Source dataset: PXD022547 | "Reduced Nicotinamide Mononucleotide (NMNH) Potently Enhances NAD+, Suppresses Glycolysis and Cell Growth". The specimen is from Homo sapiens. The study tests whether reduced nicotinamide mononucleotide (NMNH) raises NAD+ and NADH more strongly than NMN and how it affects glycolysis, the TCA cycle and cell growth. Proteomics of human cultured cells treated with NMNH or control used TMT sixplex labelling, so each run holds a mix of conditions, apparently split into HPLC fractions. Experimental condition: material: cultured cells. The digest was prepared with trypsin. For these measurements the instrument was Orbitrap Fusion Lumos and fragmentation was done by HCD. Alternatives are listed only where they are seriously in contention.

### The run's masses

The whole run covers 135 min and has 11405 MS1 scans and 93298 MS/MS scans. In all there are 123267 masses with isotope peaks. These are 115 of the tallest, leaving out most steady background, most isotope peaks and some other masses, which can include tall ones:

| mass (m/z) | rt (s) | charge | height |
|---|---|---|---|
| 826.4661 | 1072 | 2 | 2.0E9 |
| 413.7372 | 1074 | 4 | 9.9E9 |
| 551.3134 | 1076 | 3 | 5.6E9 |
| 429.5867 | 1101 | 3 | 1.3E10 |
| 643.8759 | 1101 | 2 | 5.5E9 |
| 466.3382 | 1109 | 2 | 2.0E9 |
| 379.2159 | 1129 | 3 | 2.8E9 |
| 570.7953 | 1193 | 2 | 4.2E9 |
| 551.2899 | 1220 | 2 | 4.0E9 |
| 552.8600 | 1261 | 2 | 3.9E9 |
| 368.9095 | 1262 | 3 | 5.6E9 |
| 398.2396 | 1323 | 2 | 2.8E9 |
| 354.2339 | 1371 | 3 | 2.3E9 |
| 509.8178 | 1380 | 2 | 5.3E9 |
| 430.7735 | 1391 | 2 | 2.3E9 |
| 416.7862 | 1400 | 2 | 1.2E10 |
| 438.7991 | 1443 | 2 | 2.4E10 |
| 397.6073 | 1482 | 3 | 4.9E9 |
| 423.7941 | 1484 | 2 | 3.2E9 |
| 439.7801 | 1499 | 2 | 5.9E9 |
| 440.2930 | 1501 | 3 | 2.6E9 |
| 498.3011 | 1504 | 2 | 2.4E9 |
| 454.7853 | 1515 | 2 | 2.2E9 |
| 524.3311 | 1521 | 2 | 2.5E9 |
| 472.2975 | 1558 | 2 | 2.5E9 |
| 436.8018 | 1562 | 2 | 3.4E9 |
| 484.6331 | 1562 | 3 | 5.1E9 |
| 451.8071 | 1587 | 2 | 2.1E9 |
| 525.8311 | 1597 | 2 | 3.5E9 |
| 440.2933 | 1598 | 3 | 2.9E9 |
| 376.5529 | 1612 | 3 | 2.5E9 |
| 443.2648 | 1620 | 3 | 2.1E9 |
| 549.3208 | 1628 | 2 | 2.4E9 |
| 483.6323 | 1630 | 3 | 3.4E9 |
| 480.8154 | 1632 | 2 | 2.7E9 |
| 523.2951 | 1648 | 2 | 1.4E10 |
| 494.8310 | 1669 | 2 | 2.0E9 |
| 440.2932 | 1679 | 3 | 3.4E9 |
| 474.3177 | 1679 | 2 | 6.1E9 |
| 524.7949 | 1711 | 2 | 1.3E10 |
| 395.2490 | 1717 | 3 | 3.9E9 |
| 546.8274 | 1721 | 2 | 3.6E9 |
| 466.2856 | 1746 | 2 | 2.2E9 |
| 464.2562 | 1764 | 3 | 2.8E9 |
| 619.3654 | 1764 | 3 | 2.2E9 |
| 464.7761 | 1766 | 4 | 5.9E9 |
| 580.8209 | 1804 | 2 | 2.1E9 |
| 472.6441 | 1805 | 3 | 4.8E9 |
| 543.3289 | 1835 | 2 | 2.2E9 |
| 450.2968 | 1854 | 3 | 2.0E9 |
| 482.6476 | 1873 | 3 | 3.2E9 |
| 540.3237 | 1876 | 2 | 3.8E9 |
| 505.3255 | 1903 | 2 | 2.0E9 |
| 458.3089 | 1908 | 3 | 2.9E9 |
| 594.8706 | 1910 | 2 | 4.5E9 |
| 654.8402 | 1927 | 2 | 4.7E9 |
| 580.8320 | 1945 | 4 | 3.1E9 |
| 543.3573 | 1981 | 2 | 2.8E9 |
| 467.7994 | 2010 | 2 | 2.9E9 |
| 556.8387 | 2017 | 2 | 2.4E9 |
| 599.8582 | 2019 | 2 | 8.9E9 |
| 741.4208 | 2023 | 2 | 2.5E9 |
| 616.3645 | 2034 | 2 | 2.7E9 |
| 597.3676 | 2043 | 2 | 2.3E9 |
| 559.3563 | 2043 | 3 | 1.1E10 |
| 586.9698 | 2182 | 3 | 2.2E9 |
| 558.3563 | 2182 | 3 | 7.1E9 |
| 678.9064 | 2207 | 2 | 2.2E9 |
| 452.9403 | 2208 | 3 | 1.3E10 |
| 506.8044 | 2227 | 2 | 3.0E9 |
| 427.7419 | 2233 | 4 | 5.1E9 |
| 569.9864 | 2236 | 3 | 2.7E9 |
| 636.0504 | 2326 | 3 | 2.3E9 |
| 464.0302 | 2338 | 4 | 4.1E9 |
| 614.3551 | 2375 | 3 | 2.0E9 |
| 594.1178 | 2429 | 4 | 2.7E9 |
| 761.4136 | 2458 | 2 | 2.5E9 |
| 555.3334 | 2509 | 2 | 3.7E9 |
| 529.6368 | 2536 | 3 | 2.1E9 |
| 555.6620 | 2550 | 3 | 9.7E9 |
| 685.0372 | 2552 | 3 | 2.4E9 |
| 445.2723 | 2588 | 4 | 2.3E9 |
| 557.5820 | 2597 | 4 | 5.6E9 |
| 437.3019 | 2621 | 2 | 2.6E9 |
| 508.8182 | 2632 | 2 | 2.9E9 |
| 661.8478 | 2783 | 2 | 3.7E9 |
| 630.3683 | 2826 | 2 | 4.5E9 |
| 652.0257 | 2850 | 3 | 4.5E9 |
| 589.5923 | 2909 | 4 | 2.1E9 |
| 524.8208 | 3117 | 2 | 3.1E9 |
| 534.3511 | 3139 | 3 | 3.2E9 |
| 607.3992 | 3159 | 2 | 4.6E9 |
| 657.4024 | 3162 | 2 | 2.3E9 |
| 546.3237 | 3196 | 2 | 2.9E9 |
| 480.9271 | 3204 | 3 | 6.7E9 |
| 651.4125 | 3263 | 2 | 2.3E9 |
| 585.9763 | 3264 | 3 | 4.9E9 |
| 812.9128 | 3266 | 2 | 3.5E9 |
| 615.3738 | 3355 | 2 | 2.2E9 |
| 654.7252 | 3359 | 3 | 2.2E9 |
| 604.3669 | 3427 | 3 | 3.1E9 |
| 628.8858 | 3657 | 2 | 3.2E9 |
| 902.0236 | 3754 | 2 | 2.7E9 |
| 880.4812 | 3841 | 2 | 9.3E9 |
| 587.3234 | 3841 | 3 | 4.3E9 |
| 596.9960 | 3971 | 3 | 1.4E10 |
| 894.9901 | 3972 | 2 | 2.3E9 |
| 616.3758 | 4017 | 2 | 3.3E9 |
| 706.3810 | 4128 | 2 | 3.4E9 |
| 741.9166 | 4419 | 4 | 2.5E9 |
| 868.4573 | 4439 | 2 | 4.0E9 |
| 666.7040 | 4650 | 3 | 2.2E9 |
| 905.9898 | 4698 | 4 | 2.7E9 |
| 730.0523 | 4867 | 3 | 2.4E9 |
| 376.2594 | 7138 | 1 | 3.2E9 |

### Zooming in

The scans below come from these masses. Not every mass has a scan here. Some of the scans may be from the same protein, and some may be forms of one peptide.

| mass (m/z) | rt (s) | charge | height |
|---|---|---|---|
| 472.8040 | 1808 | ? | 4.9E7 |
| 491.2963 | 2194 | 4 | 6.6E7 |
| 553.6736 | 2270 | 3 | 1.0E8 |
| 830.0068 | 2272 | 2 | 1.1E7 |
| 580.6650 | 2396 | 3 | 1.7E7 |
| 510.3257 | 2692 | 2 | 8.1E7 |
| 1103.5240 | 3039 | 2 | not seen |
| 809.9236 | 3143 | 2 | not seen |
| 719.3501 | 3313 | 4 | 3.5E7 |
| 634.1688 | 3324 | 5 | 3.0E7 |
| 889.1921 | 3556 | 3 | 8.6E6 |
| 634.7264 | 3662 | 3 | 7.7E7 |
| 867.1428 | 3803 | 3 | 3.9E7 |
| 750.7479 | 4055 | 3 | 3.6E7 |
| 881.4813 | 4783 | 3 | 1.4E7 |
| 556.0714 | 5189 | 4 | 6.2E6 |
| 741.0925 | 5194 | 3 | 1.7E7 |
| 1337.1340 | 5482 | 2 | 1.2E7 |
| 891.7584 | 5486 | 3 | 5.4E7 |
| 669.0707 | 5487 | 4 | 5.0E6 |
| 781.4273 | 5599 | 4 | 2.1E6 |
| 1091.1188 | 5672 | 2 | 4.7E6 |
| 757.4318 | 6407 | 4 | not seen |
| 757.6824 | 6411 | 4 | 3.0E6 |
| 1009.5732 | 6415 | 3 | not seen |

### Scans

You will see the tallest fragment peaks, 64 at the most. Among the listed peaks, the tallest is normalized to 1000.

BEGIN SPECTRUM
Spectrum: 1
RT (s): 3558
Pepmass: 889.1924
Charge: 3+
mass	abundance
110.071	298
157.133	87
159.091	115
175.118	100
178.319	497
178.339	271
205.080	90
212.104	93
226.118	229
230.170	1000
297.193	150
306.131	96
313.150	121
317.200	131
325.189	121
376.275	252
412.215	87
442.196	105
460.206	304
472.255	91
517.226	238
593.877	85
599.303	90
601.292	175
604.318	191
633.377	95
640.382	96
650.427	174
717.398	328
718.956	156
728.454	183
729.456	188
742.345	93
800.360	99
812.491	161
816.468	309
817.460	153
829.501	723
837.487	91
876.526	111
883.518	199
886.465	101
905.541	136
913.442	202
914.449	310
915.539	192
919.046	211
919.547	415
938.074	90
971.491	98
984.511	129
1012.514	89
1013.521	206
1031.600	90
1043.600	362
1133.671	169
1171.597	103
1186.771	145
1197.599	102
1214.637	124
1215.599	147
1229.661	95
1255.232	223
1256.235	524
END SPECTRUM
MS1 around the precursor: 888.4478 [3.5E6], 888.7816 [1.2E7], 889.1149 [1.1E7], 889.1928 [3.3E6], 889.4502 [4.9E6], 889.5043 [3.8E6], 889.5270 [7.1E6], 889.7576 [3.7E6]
Explained peaks: 376.275: y1 +K(+229.16); 633.377: y3 +EQ; 829.501: y5 +PV; 1186.771: y6 +K(+229.16); 593.877: y6^2; 650.427: y7^2 +L; 718.956: y8^2 +H; 317.200: b1 +(+229.16)-S; 604.318: b4 +TGE; 717.398: b5 +L; 816.468: b6 +V; 915.539: b7 +V; 1043.600: b8 +Q; 1229.661: b9 +W; 919.046: b12^2 +HLK(+229.16); 883.518: parent-NH3^3; 110.071: imm H; 159.091: imm W; 230.170: whole tag; 919.547: b12^2 M+1
Ranking:
- (+229.16)-STGELVVQWHLK(+229.16)PVEQK(+229.16) - very strong, 99%

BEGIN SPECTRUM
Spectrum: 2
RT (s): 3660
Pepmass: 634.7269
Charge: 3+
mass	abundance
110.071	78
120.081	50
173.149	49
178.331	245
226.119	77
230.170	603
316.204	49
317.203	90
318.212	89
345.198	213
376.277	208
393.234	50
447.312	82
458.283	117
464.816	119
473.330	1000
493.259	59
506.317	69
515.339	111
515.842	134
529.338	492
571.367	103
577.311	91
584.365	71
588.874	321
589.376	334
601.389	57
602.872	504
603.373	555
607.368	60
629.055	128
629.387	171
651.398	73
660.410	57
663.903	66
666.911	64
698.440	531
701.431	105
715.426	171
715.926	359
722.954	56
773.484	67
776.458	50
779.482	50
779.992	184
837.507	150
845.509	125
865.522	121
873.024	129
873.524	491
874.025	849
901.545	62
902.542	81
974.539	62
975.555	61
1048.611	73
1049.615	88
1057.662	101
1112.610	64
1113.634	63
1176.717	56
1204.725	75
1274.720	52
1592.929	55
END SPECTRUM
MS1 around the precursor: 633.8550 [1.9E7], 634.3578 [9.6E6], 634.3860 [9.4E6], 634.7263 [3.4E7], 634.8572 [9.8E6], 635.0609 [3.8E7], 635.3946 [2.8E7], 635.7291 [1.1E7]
Explained peaks: 376.277: y1 +K(+229.16); 473.330: y2 +P; 601.389: y3 +Q; 698.440: y4 +P; 845.509: y5 +F; 722.954: y8^2 +LK(+229.16)E; 345.198: b1 +(+229.16)-D; 458.283: b2 +L; 571.367: b3 +L; 464.816: b4^2 +K(+229.16); 1057.662: b5 +E; 529.338: b5^2; 602.872: b6^2 +F; 651.398: b7^2 +P; 715.426: b8^2 +Q; 584.365: y3-NH3; 317.203: a1; 629.055: parent-NH3^3; 226.119: PQ internal; 120.081: imm F; 230.170: whole tag; 603.373: b6^2 M+1; 629.387: parent-NH3^3 M+1
Ranking:
- (+229.16)-DLLK(+229.16)EFPQPK(+229.16) - very strong, 99%

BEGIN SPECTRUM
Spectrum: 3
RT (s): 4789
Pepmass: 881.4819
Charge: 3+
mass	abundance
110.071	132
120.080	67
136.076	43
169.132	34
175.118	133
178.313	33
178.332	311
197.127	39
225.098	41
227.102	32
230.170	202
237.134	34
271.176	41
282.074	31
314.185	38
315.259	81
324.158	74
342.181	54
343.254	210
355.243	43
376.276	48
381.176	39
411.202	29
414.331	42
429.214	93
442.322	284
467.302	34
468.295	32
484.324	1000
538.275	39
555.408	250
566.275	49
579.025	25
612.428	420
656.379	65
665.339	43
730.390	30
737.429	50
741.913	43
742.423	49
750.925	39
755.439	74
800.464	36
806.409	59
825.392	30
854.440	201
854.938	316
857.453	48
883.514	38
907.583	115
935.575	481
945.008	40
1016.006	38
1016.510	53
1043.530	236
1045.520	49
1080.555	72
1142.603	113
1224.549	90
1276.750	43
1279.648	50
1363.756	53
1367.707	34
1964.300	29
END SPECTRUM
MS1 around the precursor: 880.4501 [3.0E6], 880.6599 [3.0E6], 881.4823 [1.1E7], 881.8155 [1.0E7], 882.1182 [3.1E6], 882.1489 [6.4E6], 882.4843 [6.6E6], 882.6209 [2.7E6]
Explained peaks: 175.118: y1 +R; 484.324: y4 +PVL; 656.379: y6 +GD; 755.439: y7 +V; 883.514: y8 +Q; 1043.530: y9 +C(+57.02); 1142.603: y10 +V; 1279.648: y11 +H; 854.440: y15^2; 1016.006: y18^2 +PPE; 343.254: b1 +(+229.16)-L; 442.322: b2 +V; 555.408: b3 +L; 612.428: b4 +G; 935.575: b7 +PPE; 1276.750: b10 +PPF; 750.925: b12^2 +SH; 800.464: b13^2 +V; 271.176: y2-NH3; 467.302: y4-NH3; 737.429: y7-H2O; 741.913: b12-H2O^2; 315.259: a1; 414.331: a2; 907.583: a7; 169.132: PV-CO internal; 197.127: PV internal; 225.098: SH internal; 227.102: PE internal; 237.134: HV internal; 324.158: PPE internal; 342.181: PPF internal; 381.176: GPPE internal; 429.214: PPFS internal; 566.275: PPFSH internal; 665.339: PPFSHV internal; 110.071: imm H; 120.080: imm F; 230.170: whole tag; 854.938: y15^2 M+1; 1016.510: y18^2 M+1
Ranking:
- (+229.16)-LVLGPPEPPFSHVC(+57.02)QVGDPVLR - very strong, 99%

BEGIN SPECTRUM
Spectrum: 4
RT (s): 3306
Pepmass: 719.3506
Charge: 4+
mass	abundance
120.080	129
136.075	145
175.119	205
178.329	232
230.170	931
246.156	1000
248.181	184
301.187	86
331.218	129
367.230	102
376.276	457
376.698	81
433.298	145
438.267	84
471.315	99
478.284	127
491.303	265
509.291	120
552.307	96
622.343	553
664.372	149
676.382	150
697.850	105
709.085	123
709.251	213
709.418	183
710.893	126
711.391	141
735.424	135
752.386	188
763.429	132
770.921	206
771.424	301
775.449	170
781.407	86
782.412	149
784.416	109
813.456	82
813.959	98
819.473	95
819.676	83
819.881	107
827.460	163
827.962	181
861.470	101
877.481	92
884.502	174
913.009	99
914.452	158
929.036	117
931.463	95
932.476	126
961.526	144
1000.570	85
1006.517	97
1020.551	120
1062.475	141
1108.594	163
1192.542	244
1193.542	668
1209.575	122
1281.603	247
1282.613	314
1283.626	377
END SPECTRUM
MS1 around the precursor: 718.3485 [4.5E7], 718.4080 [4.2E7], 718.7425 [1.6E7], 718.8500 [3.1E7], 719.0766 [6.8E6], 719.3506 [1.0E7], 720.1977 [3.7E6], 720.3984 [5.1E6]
Explained peaks: nothing assigned
Ranking: unassigned

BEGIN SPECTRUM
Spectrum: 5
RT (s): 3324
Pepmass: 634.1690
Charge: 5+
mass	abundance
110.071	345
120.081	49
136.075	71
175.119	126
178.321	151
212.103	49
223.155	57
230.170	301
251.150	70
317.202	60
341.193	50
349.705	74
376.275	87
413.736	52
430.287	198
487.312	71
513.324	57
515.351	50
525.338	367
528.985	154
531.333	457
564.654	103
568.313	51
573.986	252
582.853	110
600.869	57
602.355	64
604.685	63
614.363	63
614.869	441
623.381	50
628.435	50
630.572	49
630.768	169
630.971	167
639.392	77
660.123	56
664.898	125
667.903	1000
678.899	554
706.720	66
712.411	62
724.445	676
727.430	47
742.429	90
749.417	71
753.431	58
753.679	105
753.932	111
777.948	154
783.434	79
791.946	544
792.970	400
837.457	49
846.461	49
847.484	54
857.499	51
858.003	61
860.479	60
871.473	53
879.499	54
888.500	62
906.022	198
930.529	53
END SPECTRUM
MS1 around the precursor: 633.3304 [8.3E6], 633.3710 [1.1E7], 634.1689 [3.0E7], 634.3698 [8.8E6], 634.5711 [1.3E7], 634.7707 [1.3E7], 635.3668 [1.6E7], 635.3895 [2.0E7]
Explained peaks: 175.119: y1 +R; 525.338: y6^2; 582.853: y7^2 +D; 639.392: y8^2 +L; 667.903: y9^2 +G; 724.445: y10^2 +L; 792.970: y11^2 +H; 528.985: y11^3; 857.499: y12^2 +E; 906.022: y13^2 +P; 879.499: y18^3; 317.202: b1 +(+229.16)-S; 430.287: b2 +I; 531.333: b3 +T; 742.429: b5 +PN; 871.473: b6 +E; 614.869: b7^2 +K(+229.16); 678.899: b8^2 +Q; 727.430: b9^2 +P; 791.946: b10^2 +E; 860.479: b11^2 +H; 573.986: b11^3; 706.720: b15^3; 749.417: b16^3 +Q; 515.351: y2-NH3; 628.435: y3-NH3; 513.324: b3-H2O; 783.434: b10-NH3^2; 630.572: parent-H2O^5; 630.768: parent-NH3^5; 212.103: PN internal; 223.155: HL-CO internal; 251.150: HL internal; 110.071: imm H; 136.075: imm Y; 230.170: whole tag; 630.971: parent-NH3^5 M+1; 858.003: y12^2 M+1
Ranking:
- (+229.16)-SITPNEK(+229.16)QPEHLGLDQYIIK(+229.16)R - very strong, 99%

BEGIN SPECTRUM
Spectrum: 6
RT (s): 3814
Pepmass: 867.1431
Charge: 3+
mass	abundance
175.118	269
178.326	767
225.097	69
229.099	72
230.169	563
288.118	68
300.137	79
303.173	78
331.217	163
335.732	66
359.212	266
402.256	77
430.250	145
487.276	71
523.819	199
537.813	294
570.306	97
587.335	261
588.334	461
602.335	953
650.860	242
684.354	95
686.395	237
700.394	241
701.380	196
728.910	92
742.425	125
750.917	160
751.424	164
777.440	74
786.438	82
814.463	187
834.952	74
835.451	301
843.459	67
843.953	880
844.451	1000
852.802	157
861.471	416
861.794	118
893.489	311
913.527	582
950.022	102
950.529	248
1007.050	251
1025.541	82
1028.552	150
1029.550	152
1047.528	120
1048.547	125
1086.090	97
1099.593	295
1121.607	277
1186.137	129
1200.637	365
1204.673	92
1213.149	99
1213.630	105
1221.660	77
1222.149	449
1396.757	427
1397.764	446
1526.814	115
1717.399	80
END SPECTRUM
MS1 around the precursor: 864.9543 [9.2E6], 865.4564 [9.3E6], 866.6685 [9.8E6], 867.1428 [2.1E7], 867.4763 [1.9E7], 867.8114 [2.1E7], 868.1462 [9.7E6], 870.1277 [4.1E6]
Explained peaks: 175.118: y1 +R; 587.335: y5; 701.380: y6 +N; 814.463: y7 +I; 913.527: y8 +V; 1028.552: y9 +D; 1099.593: y10 +A; 1200.637: y11 +T; 1396.757: y13 +PV; 359.212: b1 +(+229.16)-E; 430.250: b2 +A; 487.276: b3 +G; 537.813: b6^2 +TK(+229.16)E; 602.335: b7^2 +E; 650.860: b8^2 +P; 700.394: b9^2 +V; 750.917: b10^2 +T; 786.438: b11^2 +A; 843.953: b12^2 +D; 893.489: b13^2 +V; 950.022: b14^2 +I; 1007.050: b15^2 +N; 1213.149: b19^2; 684.354: y6-NH3; 570.306: b4-H2O; 777.440: b11-H2O^2; 834.952: b12-H2O^2; 331.217: a1; 402.256: a2; 861.471: parent-NH3^3; 229.099: PM internal; 288.118: TAD internal; 300.137: PMA internal; 230.169: whole tag; 751.424: b10^2 M+1; 844.451: b12^2 M+1; 1029.550: y9 M+1; 1397.764: y13 M+1
Ranking:
- (+229.16)-EAGTK(+229.16)EEPVTADVINPMALR - very strong, 99%

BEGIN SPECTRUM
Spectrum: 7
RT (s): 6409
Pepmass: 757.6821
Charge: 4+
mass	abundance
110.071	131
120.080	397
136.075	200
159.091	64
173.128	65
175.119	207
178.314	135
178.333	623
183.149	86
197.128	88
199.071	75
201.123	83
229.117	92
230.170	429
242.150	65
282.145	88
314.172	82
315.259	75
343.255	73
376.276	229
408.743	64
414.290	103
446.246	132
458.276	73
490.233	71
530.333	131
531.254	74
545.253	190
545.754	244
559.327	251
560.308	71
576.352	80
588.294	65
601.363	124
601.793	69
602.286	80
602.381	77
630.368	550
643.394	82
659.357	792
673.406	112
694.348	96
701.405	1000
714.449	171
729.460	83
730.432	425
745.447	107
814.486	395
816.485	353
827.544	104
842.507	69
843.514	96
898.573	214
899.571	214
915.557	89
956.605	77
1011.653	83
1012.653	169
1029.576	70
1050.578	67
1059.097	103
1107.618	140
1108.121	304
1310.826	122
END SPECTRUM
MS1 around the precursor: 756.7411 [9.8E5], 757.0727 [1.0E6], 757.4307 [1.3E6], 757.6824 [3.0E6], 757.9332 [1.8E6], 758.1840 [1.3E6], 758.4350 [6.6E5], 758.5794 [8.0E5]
Explained peaks: 175.119: y1 +R; 530.333: y4 +ELL; 601.363: y5 +A; 714.449: y6 +L; 827.544: y7 +L; 898.573: y8 +A; 1011.653: y9 +L; 446.246: b2 +(+229.16)-SE; 559.327: b3 +L; 630.368: b4 +A; 701.405: b5 +A; 814.486: b6 +L; 673.406: a5; 282.145: PPS internal; 314.172: ELA internal; 110.071: imm H; 230.170: whole tag; 899.571: y8 M+1; 1012.653: y9 M+1
Ranking:
- (+229.16)-SELAALPPSVQEEHGQLLALLAELLR picked at isotope +1 - strong, 90%

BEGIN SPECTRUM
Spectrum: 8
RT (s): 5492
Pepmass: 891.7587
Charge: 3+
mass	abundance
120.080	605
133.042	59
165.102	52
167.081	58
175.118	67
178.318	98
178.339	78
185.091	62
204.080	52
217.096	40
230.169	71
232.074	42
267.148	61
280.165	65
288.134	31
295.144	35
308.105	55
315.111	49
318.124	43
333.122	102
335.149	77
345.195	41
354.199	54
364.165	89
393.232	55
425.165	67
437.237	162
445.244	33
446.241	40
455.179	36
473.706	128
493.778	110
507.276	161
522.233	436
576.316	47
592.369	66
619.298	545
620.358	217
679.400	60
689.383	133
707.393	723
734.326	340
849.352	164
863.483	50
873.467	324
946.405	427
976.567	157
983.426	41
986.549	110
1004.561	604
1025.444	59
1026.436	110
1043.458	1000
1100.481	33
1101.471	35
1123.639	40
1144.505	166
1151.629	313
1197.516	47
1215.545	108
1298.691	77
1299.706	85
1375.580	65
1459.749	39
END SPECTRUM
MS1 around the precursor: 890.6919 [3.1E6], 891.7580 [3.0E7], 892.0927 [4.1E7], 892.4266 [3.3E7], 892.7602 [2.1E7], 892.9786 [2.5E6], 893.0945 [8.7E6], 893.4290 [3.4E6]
Explained peaks: 175.118: y1 +R; 335.149: y2 +C(+57.02); 619.298: y5 +GNL; 734.326: y6 +D; 849.352: y7 +D; 946.405: y8 +P; 473.706: y8^2; 1043.458: y9 +P; 522.233: y9^2; 1144.505: y10 +T; 1215.545: y11 +A; 1375.580: y12 +C(+57.02); 393.232: b1 +(+229.16)-Y; 507.276: b2 +N; 620.358: b3 +L; 707.393: b4 +S; 1004.561: b7 +PSI; 1151.629: b8 +F; 1298.691: b9 +F; 318.124: y2-NH3; 1025.444: y9-H2O; 1026.436: y9-NH3; 689.383: b4-H2O; 873.467: b6-H2O; 986.549: b7-H2O; 592.369: a3; 679.400: a4; 976.567: a7; 1123.639: a8; 167.081: SP-H2O internal; 185.091: SP internal; 204.080: C(+57.02)A-CO internal; 232.074: C(+57.02)A internal; 267.148: FF-CO internal; 295.144: FF internal; 308.105: FC(+57.02) internal; 315.111: C(+57.02)AT-H2O internal; 333.122: C(+57.02)AT internal; 425.165: PPDD internal; 445.244: PSIF internal; 120.080: imm F; 133.042: imm C(cam); 230.169: whole tag
Ranking:
- (+229.16)-YNLSPSIFFC(+57.02)ATPPDDGNLC(+57.02)R - very strong, 99%

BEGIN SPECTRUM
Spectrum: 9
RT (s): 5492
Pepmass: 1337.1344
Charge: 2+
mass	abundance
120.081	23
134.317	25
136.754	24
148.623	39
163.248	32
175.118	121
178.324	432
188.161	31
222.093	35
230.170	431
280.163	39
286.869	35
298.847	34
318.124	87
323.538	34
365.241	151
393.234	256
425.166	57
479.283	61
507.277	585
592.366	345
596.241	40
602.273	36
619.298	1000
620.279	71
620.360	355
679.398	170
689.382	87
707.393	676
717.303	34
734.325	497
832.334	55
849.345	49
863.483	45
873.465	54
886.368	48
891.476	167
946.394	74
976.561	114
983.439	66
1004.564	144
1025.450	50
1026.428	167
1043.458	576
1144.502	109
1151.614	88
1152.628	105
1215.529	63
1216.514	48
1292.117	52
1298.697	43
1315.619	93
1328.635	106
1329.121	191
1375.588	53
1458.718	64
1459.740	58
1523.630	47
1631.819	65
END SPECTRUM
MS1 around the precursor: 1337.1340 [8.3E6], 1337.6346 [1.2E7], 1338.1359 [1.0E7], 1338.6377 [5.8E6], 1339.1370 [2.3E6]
The same neutral mass as scan 8, at another charge and at about the same time. Recurring here: that scan's y5, y6, y7, y8, y9, y10, y11 and y12.
Explained peaks: 175.118: y1 +R; 619.298: y5; 734.325: y6 +D; 849.345: y7 +D; 946.394: y8 +P; 1043.458: y9 +P; 1144.502: y10 +T; 1215.529: y11 +A; 1375.588: y12 +C(+57.02); 393.234: b1 +(+229.16)-Y; 507.277: b2 +N; 620.360: b3 +L; 707.393: b4 +S; 891.476: b6 +PS; 1004.564: b7 +I; 1151.614: b8 +F; 1298.697: b9 +F; 1458.718: b10 +C(+57.02); 318.124: y2-NH3; 602.273: y5-NH3; 717.303: y6-NH3; 832.334: y7-NH3; 1025.450: y9-H2O; 1026.428: y9-NH3; 689.382: b4-H2O; 873.465: b6-H2O; 365.241: a1; 479.283: a2; 592.366: a3; 679.398: a4; 863.483: a6; 976.561: a7; 1328.635: parent-NH3^2; 425.166: PPDD internal; 120.081: imm F; 230.170: whole tag
Ranking:
- (+229.16)-YNLSPSIFFC(+57.02)ATPPDDGNLC(+57.02)R - very strong, 99%

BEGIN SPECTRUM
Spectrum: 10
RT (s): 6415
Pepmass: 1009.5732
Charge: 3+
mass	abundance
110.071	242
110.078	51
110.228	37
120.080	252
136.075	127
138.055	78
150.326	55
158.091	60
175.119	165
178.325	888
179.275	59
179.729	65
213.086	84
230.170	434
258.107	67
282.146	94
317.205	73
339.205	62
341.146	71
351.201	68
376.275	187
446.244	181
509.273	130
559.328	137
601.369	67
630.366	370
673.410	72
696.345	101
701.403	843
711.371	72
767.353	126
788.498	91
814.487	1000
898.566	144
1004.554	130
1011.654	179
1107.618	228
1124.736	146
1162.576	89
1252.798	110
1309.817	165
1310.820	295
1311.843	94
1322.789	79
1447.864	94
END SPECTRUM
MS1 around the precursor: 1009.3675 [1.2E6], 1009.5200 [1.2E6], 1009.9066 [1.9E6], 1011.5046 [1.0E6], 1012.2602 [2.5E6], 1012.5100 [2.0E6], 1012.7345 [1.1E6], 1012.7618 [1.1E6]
Explained peaks: 175.119: y1 +R; 601.369: y5; 898.566: y8 +ALL; 1011.654: y9 +L; 1124.736: y10 +L; 1252.798: y11 +Q; 1309.817: y12 +G; 317.205: b1 +(+229.16)-S; 446.244: b2 +E; 559.328: b3 +L; 630.366: b4 +A; 701.403: b5 +A; 814.487: b6 +L; 158.091: y1-NH3; 673.410: a5; 258.107: QE internal; 282.146: PPS internal; 509.273: PPSVQ internal; 110.071: imm H; 230.170: whole tag
Ranking:
- (+229.16)-SELAALPPSVQEEHGQLLALLAELLR - very strong, 99%

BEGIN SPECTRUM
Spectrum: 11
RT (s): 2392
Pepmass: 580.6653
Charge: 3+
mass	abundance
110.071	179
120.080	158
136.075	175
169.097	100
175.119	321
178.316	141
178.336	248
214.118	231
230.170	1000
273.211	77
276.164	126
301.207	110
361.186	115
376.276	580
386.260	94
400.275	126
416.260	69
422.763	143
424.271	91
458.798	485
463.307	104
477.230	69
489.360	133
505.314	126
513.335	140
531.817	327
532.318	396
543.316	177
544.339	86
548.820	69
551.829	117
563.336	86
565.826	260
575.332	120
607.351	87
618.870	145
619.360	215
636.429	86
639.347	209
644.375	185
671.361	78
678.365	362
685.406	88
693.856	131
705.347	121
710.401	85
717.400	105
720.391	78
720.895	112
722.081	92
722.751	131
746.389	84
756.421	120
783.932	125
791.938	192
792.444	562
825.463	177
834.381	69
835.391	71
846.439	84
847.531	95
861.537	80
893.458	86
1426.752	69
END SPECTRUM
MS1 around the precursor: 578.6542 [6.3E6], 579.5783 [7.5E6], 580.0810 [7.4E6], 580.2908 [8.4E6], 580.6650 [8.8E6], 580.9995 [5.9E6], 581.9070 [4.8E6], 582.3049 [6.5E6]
Explained peaks: 175.119: y1 +R; 847.531: y5; 424.271: y5^2; 531.817: y7^2 +TN; 720.391: y10^2 +VYD; 301.207: b1 +(+229.16)-A; 400.275: b2 +V; 563.336: b3 +Y; 678.365: b4 +D; 893.458: b6 +TN; 273.211: a1; 120.080: imm F; 136.075: imm Y; 230.170: whole tag; 532.318: y7^2 M+1; 720.895: y10^2 M+1
Ranking:
- (+229.16)-AVYDTNPAK(+229.16)FR - very strong, 99%

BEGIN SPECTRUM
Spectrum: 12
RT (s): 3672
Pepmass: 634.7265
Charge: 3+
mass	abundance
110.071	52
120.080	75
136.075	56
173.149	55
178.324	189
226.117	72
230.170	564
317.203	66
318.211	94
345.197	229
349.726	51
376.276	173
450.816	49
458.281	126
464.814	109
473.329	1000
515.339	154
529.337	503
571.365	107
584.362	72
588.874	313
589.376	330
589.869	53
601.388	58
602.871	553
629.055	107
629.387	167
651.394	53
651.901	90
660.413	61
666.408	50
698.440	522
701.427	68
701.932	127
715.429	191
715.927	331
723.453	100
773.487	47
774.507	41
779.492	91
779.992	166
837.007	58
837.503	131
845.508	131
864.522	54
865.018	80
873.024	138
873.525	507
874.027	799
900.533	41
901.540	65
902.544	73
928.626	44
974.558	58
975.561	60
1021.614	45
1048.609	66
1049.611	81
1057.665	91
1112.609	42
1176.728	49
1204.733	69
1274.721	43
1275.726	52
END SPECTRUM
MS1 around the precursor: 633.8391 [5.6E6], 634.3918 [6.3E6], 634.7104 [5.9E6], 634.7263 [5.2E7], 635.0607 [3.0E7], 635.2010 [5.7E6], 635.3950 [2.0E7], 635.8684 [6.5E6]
Same precursor as scan 2 and at about the same time. Shared peaks include scan 2's b6^2, b7^2, b8^2, y1, y2, y3, y4 and y5.
Explained peaks: 376.276: y1 +K(+229.16); 473.329: y2 +P; 601.388: y3 +Q; 698.440: y4 +P; 349.726: y4^2; 845.508: y5 +F; 974.558: y6 +E; 666.408: y7^2 +K(+229.16); 779.492: y9^2 +LL; 345.197: b1 +(+229.16)-D; 458.281: b2 +L; 571.365: b3 +L; 928.626: b4 +K(+229.16); 464.814: b4^2; 1057.665: b5 +E; 529.337: b5^2; 1204.733: b6 +F; 602.871: b6^2; 651.394: b7^2 +P; 715.429: b8^2 +Q; 584.362: y3-NH3; 317.203: a1; 629.055: parent-NH3^3; 226.117: PQ internal; 120.080: imm F; 230.170: whole tag; 629.387: parent-NH3^3 M+1; 715.927: b8^2 M+1; 779.992: y9^2 M+1; 975.561: y6 M+1
Ranking:
- (+229.16)-DLLK(+229.16)EFPQPK(+229.16) - very strong, 99%

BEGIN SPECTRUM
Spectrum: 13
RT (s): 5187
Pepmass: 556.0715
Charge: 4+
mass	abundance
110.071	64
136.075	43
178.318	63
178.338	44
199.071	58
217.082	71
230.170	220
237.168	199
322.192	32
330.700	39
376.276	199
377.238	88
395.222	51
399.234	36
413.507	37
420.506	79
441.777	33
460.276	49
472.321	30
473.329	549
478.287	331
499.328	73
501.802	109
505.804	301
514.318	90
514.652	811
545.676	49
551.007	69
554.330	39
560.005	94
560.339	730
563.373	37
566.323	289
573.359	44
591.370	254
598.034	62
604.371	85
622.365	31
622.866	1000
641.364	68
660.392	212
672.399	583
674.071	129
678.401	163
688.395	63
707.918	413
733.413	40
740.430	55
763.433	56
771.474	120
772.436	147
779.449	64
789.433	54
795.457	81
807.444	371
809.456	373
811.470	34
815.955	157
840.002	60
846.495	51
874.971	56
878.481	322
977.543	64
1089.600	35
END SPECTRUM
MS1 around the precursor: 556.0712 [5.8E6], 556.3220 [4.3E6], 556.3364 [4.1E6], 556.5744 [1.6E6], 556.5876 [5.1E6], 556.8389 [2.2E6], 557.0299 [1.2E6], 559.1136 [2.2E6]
Explained peaks: 376.276: y1 +K(+229.16); 473.329: y2 +P; 237.168: y2^2; 604.371: y3 +M; 733.413: y4 +E; 846.495: y5 +L; 501.802: y6^2 +R; 566.323: y7^2 +E; 622.866: y8^2 +L; 672.399: y9^2 +V; 707.918: y10^2 +A; 772.436: y11^2 +E; 815.955: y12^2 +S; 377.238: b1 +(+229.16)-F; 478.287: b2 +T; 591.370: b3 +I; 678.401: b4 +S; 807.444: b5 +E; 878.481: b6 +A; 977.543: b7 +V; 688.395: b10^2 +LER; 809.456: b12^2 +LE; 874.971: b13^2 +M; 763.433: y11-H2O^2; 460.276: b2-H2O; 573.359: b3-H2O; 660.392: b4-H2O; 789.433: b5-H2O; 563.373: a3; 779.449: a5; 199.071: SE-H2O internal; 217.082: SE internal; 399.234: LER internal; 230.170: whole tag
Ranking:
- (+229.16)-FTISEAVLERLEMPK(+229.16) - very strong, 99%

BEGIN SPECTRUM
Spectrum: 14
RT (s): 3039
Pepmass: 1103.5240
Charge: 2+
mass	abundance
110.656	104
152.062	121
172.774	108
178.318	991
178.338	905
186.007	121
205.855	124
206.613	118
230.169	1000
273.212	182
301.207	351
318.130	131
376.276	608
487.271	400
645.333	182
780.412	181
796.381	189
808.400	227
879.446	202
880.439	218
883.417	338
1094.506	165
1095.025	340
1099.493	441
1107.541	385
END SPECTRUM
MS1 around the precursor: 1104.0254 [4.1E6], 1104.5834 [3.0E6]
Explained peaks: 376.276: y1 +K(+229.16); 796.381: y4 +C(+57.02)ME; 883.417: y5 +S; 1099.493: y7 +SE; 301.207: b1 +(+229.16)-A; 487.271: b3 +GE; 645.333: b5 +GT; 808.400: b6 +Y; 879.446: b7 +A; 1107.541: b9 +LD; 273.212: a1; 1094.506: parent-H2O^2; 1095.025: parent-NH3^2; 230.169: whole tag
Ranking:
- (+229.16)-AGEGTYALDSESC(+57.02)MEK(+229.16) - very strong, 99%

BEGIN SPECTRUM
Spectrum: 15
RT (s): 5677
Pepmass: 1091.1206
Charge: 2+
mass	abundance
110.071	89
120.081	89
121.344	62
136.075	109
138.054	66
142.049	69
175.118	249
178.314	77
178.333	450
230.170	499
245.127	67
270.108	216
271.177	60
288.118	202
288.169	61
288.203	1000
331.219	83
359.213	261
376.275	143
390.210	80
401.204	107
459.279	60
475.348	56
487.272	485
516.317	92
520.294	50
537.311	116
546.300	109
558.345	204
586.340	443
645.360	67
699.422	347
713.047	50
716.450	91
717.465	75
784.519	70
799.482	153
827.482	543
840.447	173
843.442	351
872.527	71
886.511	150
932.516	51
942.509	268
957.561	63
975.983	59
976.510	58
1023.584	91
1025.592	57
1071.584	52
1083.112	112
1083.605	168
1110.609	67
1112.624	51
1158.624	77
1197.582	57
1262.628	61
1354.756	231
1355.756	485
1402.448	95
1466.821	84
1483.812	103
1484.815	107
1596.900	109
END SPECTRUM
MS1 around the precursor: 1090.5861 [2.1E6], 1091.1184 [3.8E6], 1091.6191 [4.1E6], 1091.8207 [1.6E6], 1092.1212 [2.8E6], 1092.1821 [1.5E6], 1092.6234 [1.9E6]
Explained peaks: 175.118: y1 +R; 288.203: y2 +I; 516.317: y4 +LD; 645.360: y5 +E; 1158.624: y10; 1354.756: y12 +PV; 359.213: b1 +(+229.16)-E; 487.272: b2 +Q; 586.340: b3 +V; 699.422: b4 +L; 827.482: b5 +Q; 271.177: y2-NH3; 331.219: a1; 459.279: a2; 558.345: a3; 799.482: a5; 270.108: SAE-H2O internal; 288.118: SAE internal; 401.204: SAEL internal; 230.170: whole tag
Ranking:
- (+229.16)-EQVLQPVSAELLELDIR - very strong, 99%

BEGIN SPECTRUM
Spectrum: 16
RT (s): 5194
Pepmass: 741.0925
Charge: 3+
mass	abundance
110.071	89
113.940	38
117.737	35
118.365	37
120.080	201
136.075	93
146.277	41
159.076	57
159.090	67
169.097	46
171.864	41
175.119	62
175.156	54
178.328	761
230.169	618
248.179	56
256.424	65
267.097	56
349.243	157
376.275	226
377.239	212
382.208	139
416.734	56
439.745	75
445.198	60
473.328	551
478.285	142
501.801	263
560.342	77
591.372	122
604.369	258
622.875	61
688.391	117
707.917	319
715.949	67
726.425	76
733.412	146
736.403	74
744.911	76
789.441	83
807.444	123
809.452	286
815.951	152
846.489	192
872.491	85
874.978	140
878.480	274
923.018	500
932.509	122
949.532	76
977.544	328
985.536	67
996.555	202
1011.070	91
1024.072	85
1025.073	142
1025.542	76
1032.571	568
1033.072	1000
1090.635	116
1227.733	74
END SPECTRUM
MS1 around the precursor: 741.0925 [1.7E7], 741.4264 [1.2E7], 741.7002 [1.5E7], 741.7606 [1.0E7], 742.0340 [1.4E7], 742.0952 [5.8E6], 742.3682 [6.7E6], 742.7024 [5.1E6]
The same neutral mass as scan 13, in a different charge state and at about the same time. The peaks in common include scan 13's y1, y2, y3, y4, y5, y6^2, y10^2 and y12^2.
Explained peaks: 376.275: y1 +K(+229.16); 473.328: y2 +P; 604.369: y3 +M; 733.412: y4 +E; 846.489: y5 +L; 501.801: y6^2 +R; 707.917: y10^2; 815.951: y12^2 +SE; 872.491: y13^2 +I; 923.018: y14^2 +T; 377.239: b1 +(+229.16)-F; 478.285: b2 +T; 591.372: b3 +I; 807.444: b5 +SE; 878.480: b6 +A; 977.544: b7 +V; 1090.635: b8 +L; 688.391: b10^2 +ER; 809.452: b12^2 +LE; 874.978: b13^2 +M; 789.441: b5-H2O; 349.243: a1; 120.080: imm F; 230.169: whole tag
Ranking:
- (+229.16)-FTISEAVLERLEMPK(+229.16) - very strong, 99%

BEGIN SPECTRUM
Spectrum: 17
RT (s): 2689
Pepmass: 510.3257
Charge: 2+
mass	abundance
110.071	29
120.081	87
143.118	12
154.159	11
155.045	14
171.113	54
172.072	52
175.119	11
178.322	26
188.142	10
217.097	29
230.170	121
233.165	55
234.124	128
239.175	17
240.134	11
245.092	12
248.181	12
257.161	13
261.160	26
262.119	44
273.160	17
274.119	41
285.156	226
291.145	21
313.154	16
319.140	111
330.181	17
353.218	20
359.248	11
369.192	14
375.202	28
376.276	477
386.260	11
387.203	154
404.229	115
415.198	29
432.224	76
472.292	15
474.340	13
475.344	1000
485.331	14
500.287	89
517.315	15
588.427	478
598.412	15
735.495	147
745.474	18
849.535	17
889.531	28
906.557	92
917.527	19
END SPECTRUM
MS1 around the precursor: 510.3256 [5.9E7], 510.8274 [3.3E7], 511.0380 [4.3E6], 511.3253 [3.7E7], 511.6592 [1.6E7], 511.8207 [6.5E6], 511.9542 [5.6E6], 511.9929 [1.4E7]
Explained peaks: 376.276: y1 +K(+229.16); 475.344: y2 +V; 588.427: y3 +I; 735.495: y4 +F; 849.535: y5 +N; 906.557: y6 +G; 171.113: b2 +IG; 285.156: b3 +N; 432.224: b4 +F; 359.248: y1-NH3; 889.531: y6-NH3; 415.198: b4-NH3; 143.118: a2; 257.161: a3; 404.229: a4; 172.072: GN internal; 233.165: FI-CO internal; 234.124: NF-CO internal; 261.160: FI internal; 262.119: NF internal; 319.140: GNF internal; 375.202: NFI internal; 120.081: imm F; 230.170: whole tag
Ranking:
- IGNFIVK(+229.16) - very strong, 99%

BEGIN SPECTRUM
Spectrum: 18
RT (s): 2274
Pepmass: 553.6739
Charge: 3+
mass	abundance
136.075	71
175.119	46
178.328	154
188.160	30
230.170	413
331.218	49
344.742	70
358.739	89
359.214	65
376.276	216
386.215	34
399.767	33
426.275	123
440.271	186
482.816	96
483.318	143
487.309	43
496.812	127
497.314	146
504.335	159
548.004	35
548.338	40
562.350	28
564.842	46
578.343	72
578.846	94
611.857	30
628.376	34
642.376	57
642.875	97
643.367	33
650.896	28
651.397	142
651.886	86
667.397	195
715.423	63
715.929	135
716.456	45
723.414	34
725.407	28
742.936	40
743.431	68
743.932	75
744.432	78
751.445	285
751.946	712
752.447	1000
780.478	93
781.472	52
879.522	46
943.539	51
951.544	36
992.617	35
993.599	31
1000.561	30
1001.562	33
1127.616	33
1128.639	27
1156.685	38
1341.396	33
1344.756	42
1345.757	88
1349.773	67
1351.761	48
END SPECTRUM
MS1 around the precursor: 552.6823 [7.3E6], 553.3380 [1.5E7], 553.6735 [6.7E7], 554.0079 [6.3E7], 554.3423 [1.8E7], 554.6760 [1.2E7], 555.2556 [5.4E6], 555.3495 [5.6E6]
Explained peaks: 376.276: y1 +K(+229.16); 504.335: y2 +Q; 667.397: y3 +Y; 780.478: y4 +L; 943.539: y5 +Y; 650.896: y6^2 +K(+229.16); 359.214: b1 +(+229.16)-E; 358.739: b2^2 +K(+229.16); 879.522: b3 +Y; 440.271: b3^2; 992.617: b4 +L; 496.812: b4^2; 578.343: b5^2 +Y; 642.376: b6^2 +Q; 487.309: y2-NH3; 331.218: a1; 548.004: parent-NH3^3; 136.075: imm Y; 230.170: whole tag; 497.314: b4^2 M+1; 548.338: parent-NH3^3 M+1; 578.846: b5^2 M+1
Ranking:
- (+229.16)-EK(+229.16)YLYQK(+229.16) - very strong, 99%

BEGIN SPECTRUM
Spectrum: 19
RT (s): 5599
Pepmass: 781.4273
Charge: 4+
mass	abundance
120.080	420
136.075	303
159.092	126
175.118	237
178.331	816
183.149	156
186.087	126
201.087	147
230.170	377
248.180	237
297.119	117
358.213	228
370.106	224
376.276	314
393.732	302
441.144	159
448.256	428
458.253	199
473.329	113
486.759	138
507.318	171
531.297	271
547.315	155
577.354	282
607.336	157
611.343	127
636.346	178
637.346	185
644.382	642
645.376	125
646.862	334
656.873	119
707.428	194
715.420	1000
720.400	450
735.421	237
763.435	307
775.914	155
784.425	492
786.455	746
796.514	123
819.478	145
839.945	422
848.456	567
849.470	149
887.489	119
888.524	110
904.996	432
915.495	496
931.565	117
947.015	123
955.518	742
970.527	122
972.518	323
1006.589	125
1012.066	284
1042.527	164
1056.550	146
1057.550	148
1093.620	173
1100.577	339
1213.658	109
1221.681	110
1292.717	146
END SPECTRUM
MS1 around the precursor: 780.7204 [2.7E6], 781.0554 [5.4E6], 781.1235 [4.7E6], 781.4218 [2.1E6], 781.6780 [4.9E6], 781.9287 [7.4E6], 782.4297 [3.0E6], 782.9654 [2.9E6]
Explained peaks: 175.118: y1 +R; 1006.589: y6; 1093.620: y7 +S; 547.315: y7^2; 1221.681: y8 +Q; 611.343: y8^2; 1292.717: y9 +A; 646.862: y9^2; 720.400: y10^2 +F; 784.425: y11^2 +Q; 848.456: y12^2 +Q; 904.996: y13^2 +L; 955.518: y14^2 +T; 637.346: y14^3; 1012.066: y15^2 +L; 531.297: b3 +(+229.16)-ATE; 644.382: b4 +L; 715.420: b5 +A; 786.455: b6 +A; 915.495: b7 +E; 972.518: b8 +G; 1100.577: b9 +Q; 1213.658: b10 +L; 888.524: y5-NH3; 775.914: y11-NH3^2; 839.945: y12-NH3^2; 947.015: y14-NH3^2; 186.087: GQ internal; 201.087: AE internal; 120.080: imm F; 230.170: whole tag
Ranking:
- (+229.16)-ATELAAEGQLTLQQFAQSTEMLK(+229.16)R - very strong, 99%

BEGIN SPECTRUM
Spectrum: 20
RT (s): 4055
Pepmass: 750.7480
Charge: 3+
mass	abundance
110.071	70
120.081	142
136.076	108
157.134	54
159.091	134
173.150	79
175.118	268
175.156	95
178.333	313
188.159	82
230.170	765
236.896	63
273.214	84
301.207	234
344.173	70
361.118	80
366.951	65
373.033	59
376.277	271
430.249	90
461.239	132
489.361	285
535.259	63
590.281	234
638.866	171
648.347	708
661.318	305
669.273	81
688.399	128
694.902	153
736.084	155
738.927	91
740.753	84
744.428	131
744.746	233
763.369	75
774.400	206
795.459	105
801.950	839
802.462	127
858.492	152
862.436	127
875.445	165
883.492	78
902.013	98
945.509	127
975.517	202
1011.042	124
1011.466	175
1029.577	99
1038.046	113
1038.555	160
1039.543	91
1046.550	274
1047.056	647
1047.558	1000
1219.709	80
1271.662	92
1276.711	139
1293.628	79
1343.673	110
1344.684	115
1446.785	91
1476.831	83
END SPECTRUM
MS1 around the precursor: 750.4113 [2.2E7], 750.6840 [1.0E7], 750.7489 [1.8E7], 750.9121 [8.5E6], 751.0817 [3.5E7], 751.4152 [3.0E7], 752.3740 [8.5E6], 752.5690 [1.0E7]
Explained peaks: 175.118: y1 +R; 535.259: y4 +SSW; 648.347: y5 +L; 763.369: y6 +D; 862.436: y7 +V; 1219.709: y8 +K(+229.16); 1276.711: y9 +G; 638.866: y9^2; 688.399: y10^2 +V; 1476.831: y11 +T; 738.927: y11^2; 795.459: y12^2 +I; 975.517: y15^2 +C(+57.02)EA; 301.207: b1 +(+229.16)-A; 461.239: b2 +C(+57.02); 590.281: b3 +E; 661.318: b4 +A; 774.400: b5 +I; 875.445: b6 +T; 694.902: b9^2 +VGK(+229.16); 744.428: b10^2 +V; 801.950: b11^2 +D; 858.492: b12^2 +L; 902.013: b13^2 +S; 945.509: b14^2 +S; 1038.555: b15^2 +W; 344.173: y2-NH3; 1029.577: b15-H2O^2; 273.214: a1; 744.746: parent-H2O^3; 361.118: C(+57.02)EA internal; 159.091: imm W; 230.170: whole tag
Ranking:
- (+229.16)-AC(+57.02)EAITVGK(+229.16)VDLSSWR - very strong, 99%

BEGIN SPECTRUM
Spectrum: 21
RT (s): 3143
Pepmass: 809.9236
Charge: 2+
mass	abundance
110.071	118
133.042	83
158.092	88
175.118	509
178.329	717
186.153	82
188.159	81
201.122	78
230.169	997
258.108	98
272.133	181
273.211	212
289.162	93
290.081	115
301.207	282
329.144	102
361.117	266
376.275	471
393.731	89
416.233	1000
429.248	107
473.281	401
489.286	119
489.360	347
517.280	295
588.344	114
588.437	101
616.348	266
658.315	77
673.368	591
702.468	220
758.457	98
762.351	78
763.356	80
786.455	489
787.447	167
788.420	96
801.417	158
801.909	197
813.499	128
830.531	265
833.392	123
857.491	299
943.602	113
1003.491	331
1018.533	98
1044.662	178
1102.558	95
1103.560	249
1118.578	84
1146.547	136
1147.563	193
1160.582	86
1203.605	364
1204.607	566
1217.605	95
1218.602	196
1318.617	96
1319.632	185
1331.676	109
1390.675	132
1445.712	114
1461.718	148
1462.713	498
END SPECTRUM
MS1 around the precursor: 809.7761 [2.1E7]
Explained peaks: 175.118: y1 +R; 289.162: y2 +N; 473.281: y4 +AI; 762.351: y6 +C(+57.02)E; 833.392: y7 +A; 1003.491: y9 +GL; 1102.558: y10 +V; 1203.605: y11 +T; 1318.617: y12 +D; 301.207: b1 +(+229.16)-A; 416.233: b2 +D; 517.280: b3 +T; 616.348: b4 +V; 673.368: b5 +G; 786.455: b6 +L; 857.491: b7 +A; 1146.547: b9 +C(+57.02)E; 1217.605: b10 +A; 158.092: y1-NH3; 272.133: y2-NH3; 273.211: a1; 489.286: a3; 758.457: a6; 801.417: parent-NH3^2; 201.122: TV internal; 290.081: C(+57.02)E internal; 361.117: AC(+57.02)E internal; 133.042: imm C(cam); 230.169: whole tag
Ranking:
- (+229.16)-ADTVGLAC(+57.02)EAINR - very strong, 99%

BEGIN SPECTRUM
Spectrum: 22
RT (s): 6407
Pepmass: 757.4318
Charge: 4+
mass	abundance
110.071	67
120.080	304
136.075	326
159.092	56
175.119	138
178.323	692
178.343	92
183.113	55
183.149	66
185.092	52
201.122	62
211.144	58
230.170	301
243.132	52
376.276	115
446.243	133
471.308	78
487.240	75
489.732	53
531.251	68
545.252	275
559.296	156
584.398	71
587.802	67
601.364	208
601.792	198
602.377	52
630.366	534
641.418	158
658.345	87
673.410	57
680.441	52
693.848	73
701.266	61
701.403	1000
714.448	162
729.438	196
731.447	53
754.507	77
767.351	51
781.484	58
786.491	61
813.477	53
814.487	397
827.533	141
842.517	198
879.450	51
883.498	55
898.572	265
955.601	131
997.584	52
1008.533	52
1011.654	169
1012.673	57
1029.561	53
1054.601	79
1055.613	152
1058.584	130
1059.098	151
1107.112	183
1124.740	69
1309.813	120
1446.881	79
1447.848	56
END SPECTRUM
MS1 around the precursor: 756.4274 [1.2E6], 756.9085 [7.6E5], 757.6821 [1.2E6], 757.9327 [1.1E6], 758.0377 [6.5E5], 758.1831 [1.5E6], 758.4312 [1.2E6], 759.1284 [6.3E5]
The same neutral mass as scan 10, in a different charge state and at about the same time. The peaks in common include that scan's b5, b6, y1, y5, y8, y9, y10 and y12.
Explained peaks: 175.119: y1 +R; 601.364: y5; 714.448: y6 +L; 827.533: y7 +L; 898.572: y8 +A; 1011.654: y9 +L; 1124.740: y10 +L; 1309.813: y12 +GQ; 1446.881: y13 +H; 1058.584: y19^2; 1107.112: y20^2 +P; 446.243: b2 +(+229.16)-SE; 630.366: b4 +LA; 701.403: b5 +A; 814.487: b6 +L; 1008.533: b17^2; 879.450: b15-NH3^2; 673.410: a5; 786.491: a6; 183.149: LP-CO internal; 185.092: PS internal; 211.144: LP internal; 243.132: EL internal; 110.071: imm H; 230.170: whole tag
Ranking:
- (+229.16)-SELAALPPSVQEEHGQLLALLAELLR - very strong, 99%

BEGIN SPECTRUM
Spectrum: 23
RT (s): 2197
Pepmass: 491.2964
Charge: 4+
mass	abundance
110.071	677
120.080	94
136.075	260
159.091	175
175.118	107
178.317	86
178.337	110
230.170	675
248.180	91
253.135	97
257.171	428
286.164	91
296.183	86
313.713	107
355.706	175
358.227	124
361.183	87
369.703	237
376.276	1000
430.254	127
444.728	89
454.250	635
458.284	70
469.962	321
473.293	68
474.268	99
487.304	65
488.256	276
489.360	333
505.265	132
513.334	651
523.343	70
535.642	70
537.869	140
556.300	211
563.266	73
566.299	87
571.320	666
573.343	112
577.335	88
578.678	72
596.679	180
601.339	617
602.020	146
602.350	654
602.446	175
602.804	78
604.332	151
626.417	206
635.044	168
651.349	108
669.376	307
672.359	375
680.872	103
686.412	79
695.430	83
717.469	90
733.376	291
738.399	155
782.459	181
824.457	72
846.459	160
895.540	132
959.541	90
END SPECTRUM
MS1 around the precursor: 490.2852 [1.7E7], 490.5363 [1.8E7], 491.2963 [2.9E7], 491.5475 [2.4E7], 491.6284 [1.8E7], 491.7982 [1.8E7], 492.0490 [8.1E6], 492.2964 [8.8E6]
Explained peaks: 376.276: y1 +K(+229.16); 489.360: y2 +I; 602.446: y3 +I; 717.469: y4 +D; 537.869: y5^2 +K(+229.16); 695.430: y7^2 +WE; 444.728: b6^2; 680.872: b8^2 +K(+229.16)D; 454.250: b8^3; 296.183: b2-NH3; 556.300: b4-NH3; 672.359: b8-NH3^2; 136.075: imm Y; 159.091: imm W; 230.170: whole tag
Ranking:
- RRPYWEK(+229.16)DIIK(+229.16) - very strong, 99%

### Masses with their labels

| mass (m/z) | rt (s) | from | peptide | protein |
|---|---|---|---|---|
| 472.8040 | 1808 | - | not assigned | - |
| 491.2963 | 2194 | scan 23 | RRPYWEK(+229.16)DIIK(+229.16) | MRPL30 |
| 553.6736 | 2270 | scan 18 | (+229.16)-EK(+229.16)YLYQK(+229.16) | PES1 |
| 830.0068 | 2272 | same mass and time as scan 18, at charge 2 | (+229.16)-EK(+229.16)YLYQK(+229.16) | PES1 |
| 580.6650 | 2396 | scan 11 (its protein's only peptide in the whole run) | (+229.16)-AVYDTNPAK(+229.16)FR | GLTP (rests on one peptide) |
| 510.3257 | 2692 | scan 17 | IGNFIVK(+229.16) | SORD |
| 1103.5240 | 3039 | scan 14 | (+229.16)-AGEGTYALDSESC(+57.02)MEK(+229.16) | PES1 |
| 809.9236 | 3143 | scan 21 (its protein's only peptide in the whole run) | (+229.16)-ADTVGLAC(+57.02)EAINR | DNAJC13 (rests on one peptide) |
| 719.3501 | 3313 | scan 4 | not assigned | - |
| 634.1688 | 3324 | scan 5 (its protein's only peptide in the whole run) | (+229.16)-SITPNEK(+229.16)QPEHLGLDQYIIK(+229.16)R | MICU1 (rests on one peptide) |
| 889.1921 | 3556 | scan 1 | (+229.16)-STGELVVQWHLK(+229.16)PVEQK(+229.16) | MRPL30 |
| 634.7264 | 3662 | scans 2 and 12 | (+229.16)-DLLK(+229.16)EFPQPK(+229.16) | DHX30 |
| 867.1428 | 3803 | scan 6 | (+229.16)-EAGTK(+229.16)EEPVTADVINPMALR | SART1 |
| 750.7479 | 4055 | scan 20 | (+229.16)-AC(+57.02)EAITVGK(+229.16)VDLSSWR | GNL1 |
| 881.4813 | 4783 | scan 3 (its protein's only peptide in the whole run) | (+229.16)-LVLGPPEPPFSHVC(+57.02)QVGDPVLR | PDF (rests on one peptide) |
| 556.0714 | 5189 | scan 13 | (+229.16)-FTISEAVLERLEMPK(+229.16) | LIMCH1 |
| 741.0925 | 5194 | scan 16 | (+229.16)-FTISEAVLERLEMPK(+229.16) | LIMCH1 |
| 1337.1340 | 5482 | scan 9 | (+229.16)-YNLSPSIFFC(+57.02)ATPPDDGNLC(+57.02)R | SORD |
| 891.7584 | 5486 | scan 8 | (+229.16)-YNLSPSIFFC(+57.02)ATPPDDGNLC(+57.02)R | SORD |
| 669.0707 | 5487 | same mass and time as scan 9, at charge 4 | (+229.16)-YNLSPSIFFC(+57.02)ATPPDDGNLC(+57.02)R | SORD |
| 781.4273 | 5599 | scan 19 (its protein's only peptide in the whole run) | (+229.16)-ATELAAEGQLTLQQFAQSTEMLK(+229.16)R | CXXC5 (rests on one peptide) |
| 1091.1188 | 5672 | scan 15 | (+229.16)-EQVLQPVSAELLELDIR | GNL1 |
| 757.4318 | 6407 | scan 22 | (+229.16)-SELAALPPSVQEEHGQLLALLAELLR | DHX30 |
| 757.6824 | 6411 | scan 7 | (+229.16)-SELAALPPSVQEEHGQLLALLAELLR picked at isotope +1 | DHX30 |
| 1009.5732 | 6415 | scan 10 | (+229.16)-SELAALPPSVQEEHGQLLALLAELLR | DHX30 |

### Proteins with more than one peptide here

- Scans 1 and 23: 2 peptides of Large ribosomal subunit protein uL30m (MRPL30, Q8TCC3). These scans cover residues 77-87 and 141-157 of its 161 residues.
- Scans 2, 7, 10, 12 and 22: 2 peptides of ATP-dependent RNA helicase DHX30 (DHX30, Q7L2E3). These scans cover residues 45-54 and 1155-1180 of its 1194 residues.
- Scans 8, 9 and 17: 2 peptides of Sorbitol dehydrogenase (SORD, Q00796). These scans cover residues 57-63 and 111-131 of its 357 residues.
- Scans 14 and 18: 2 peptides of Pescadillo homolog (PES1, O00541). These scans cover residues 260-275 and 544-550 of its 588 residues.
- Scans 15 and 20: 2 peptides of Guanine nucleotide-binding protein-like 1 (GNL1, P36915). These scans cover residues 102-118 and 293-308 of its 607 residues.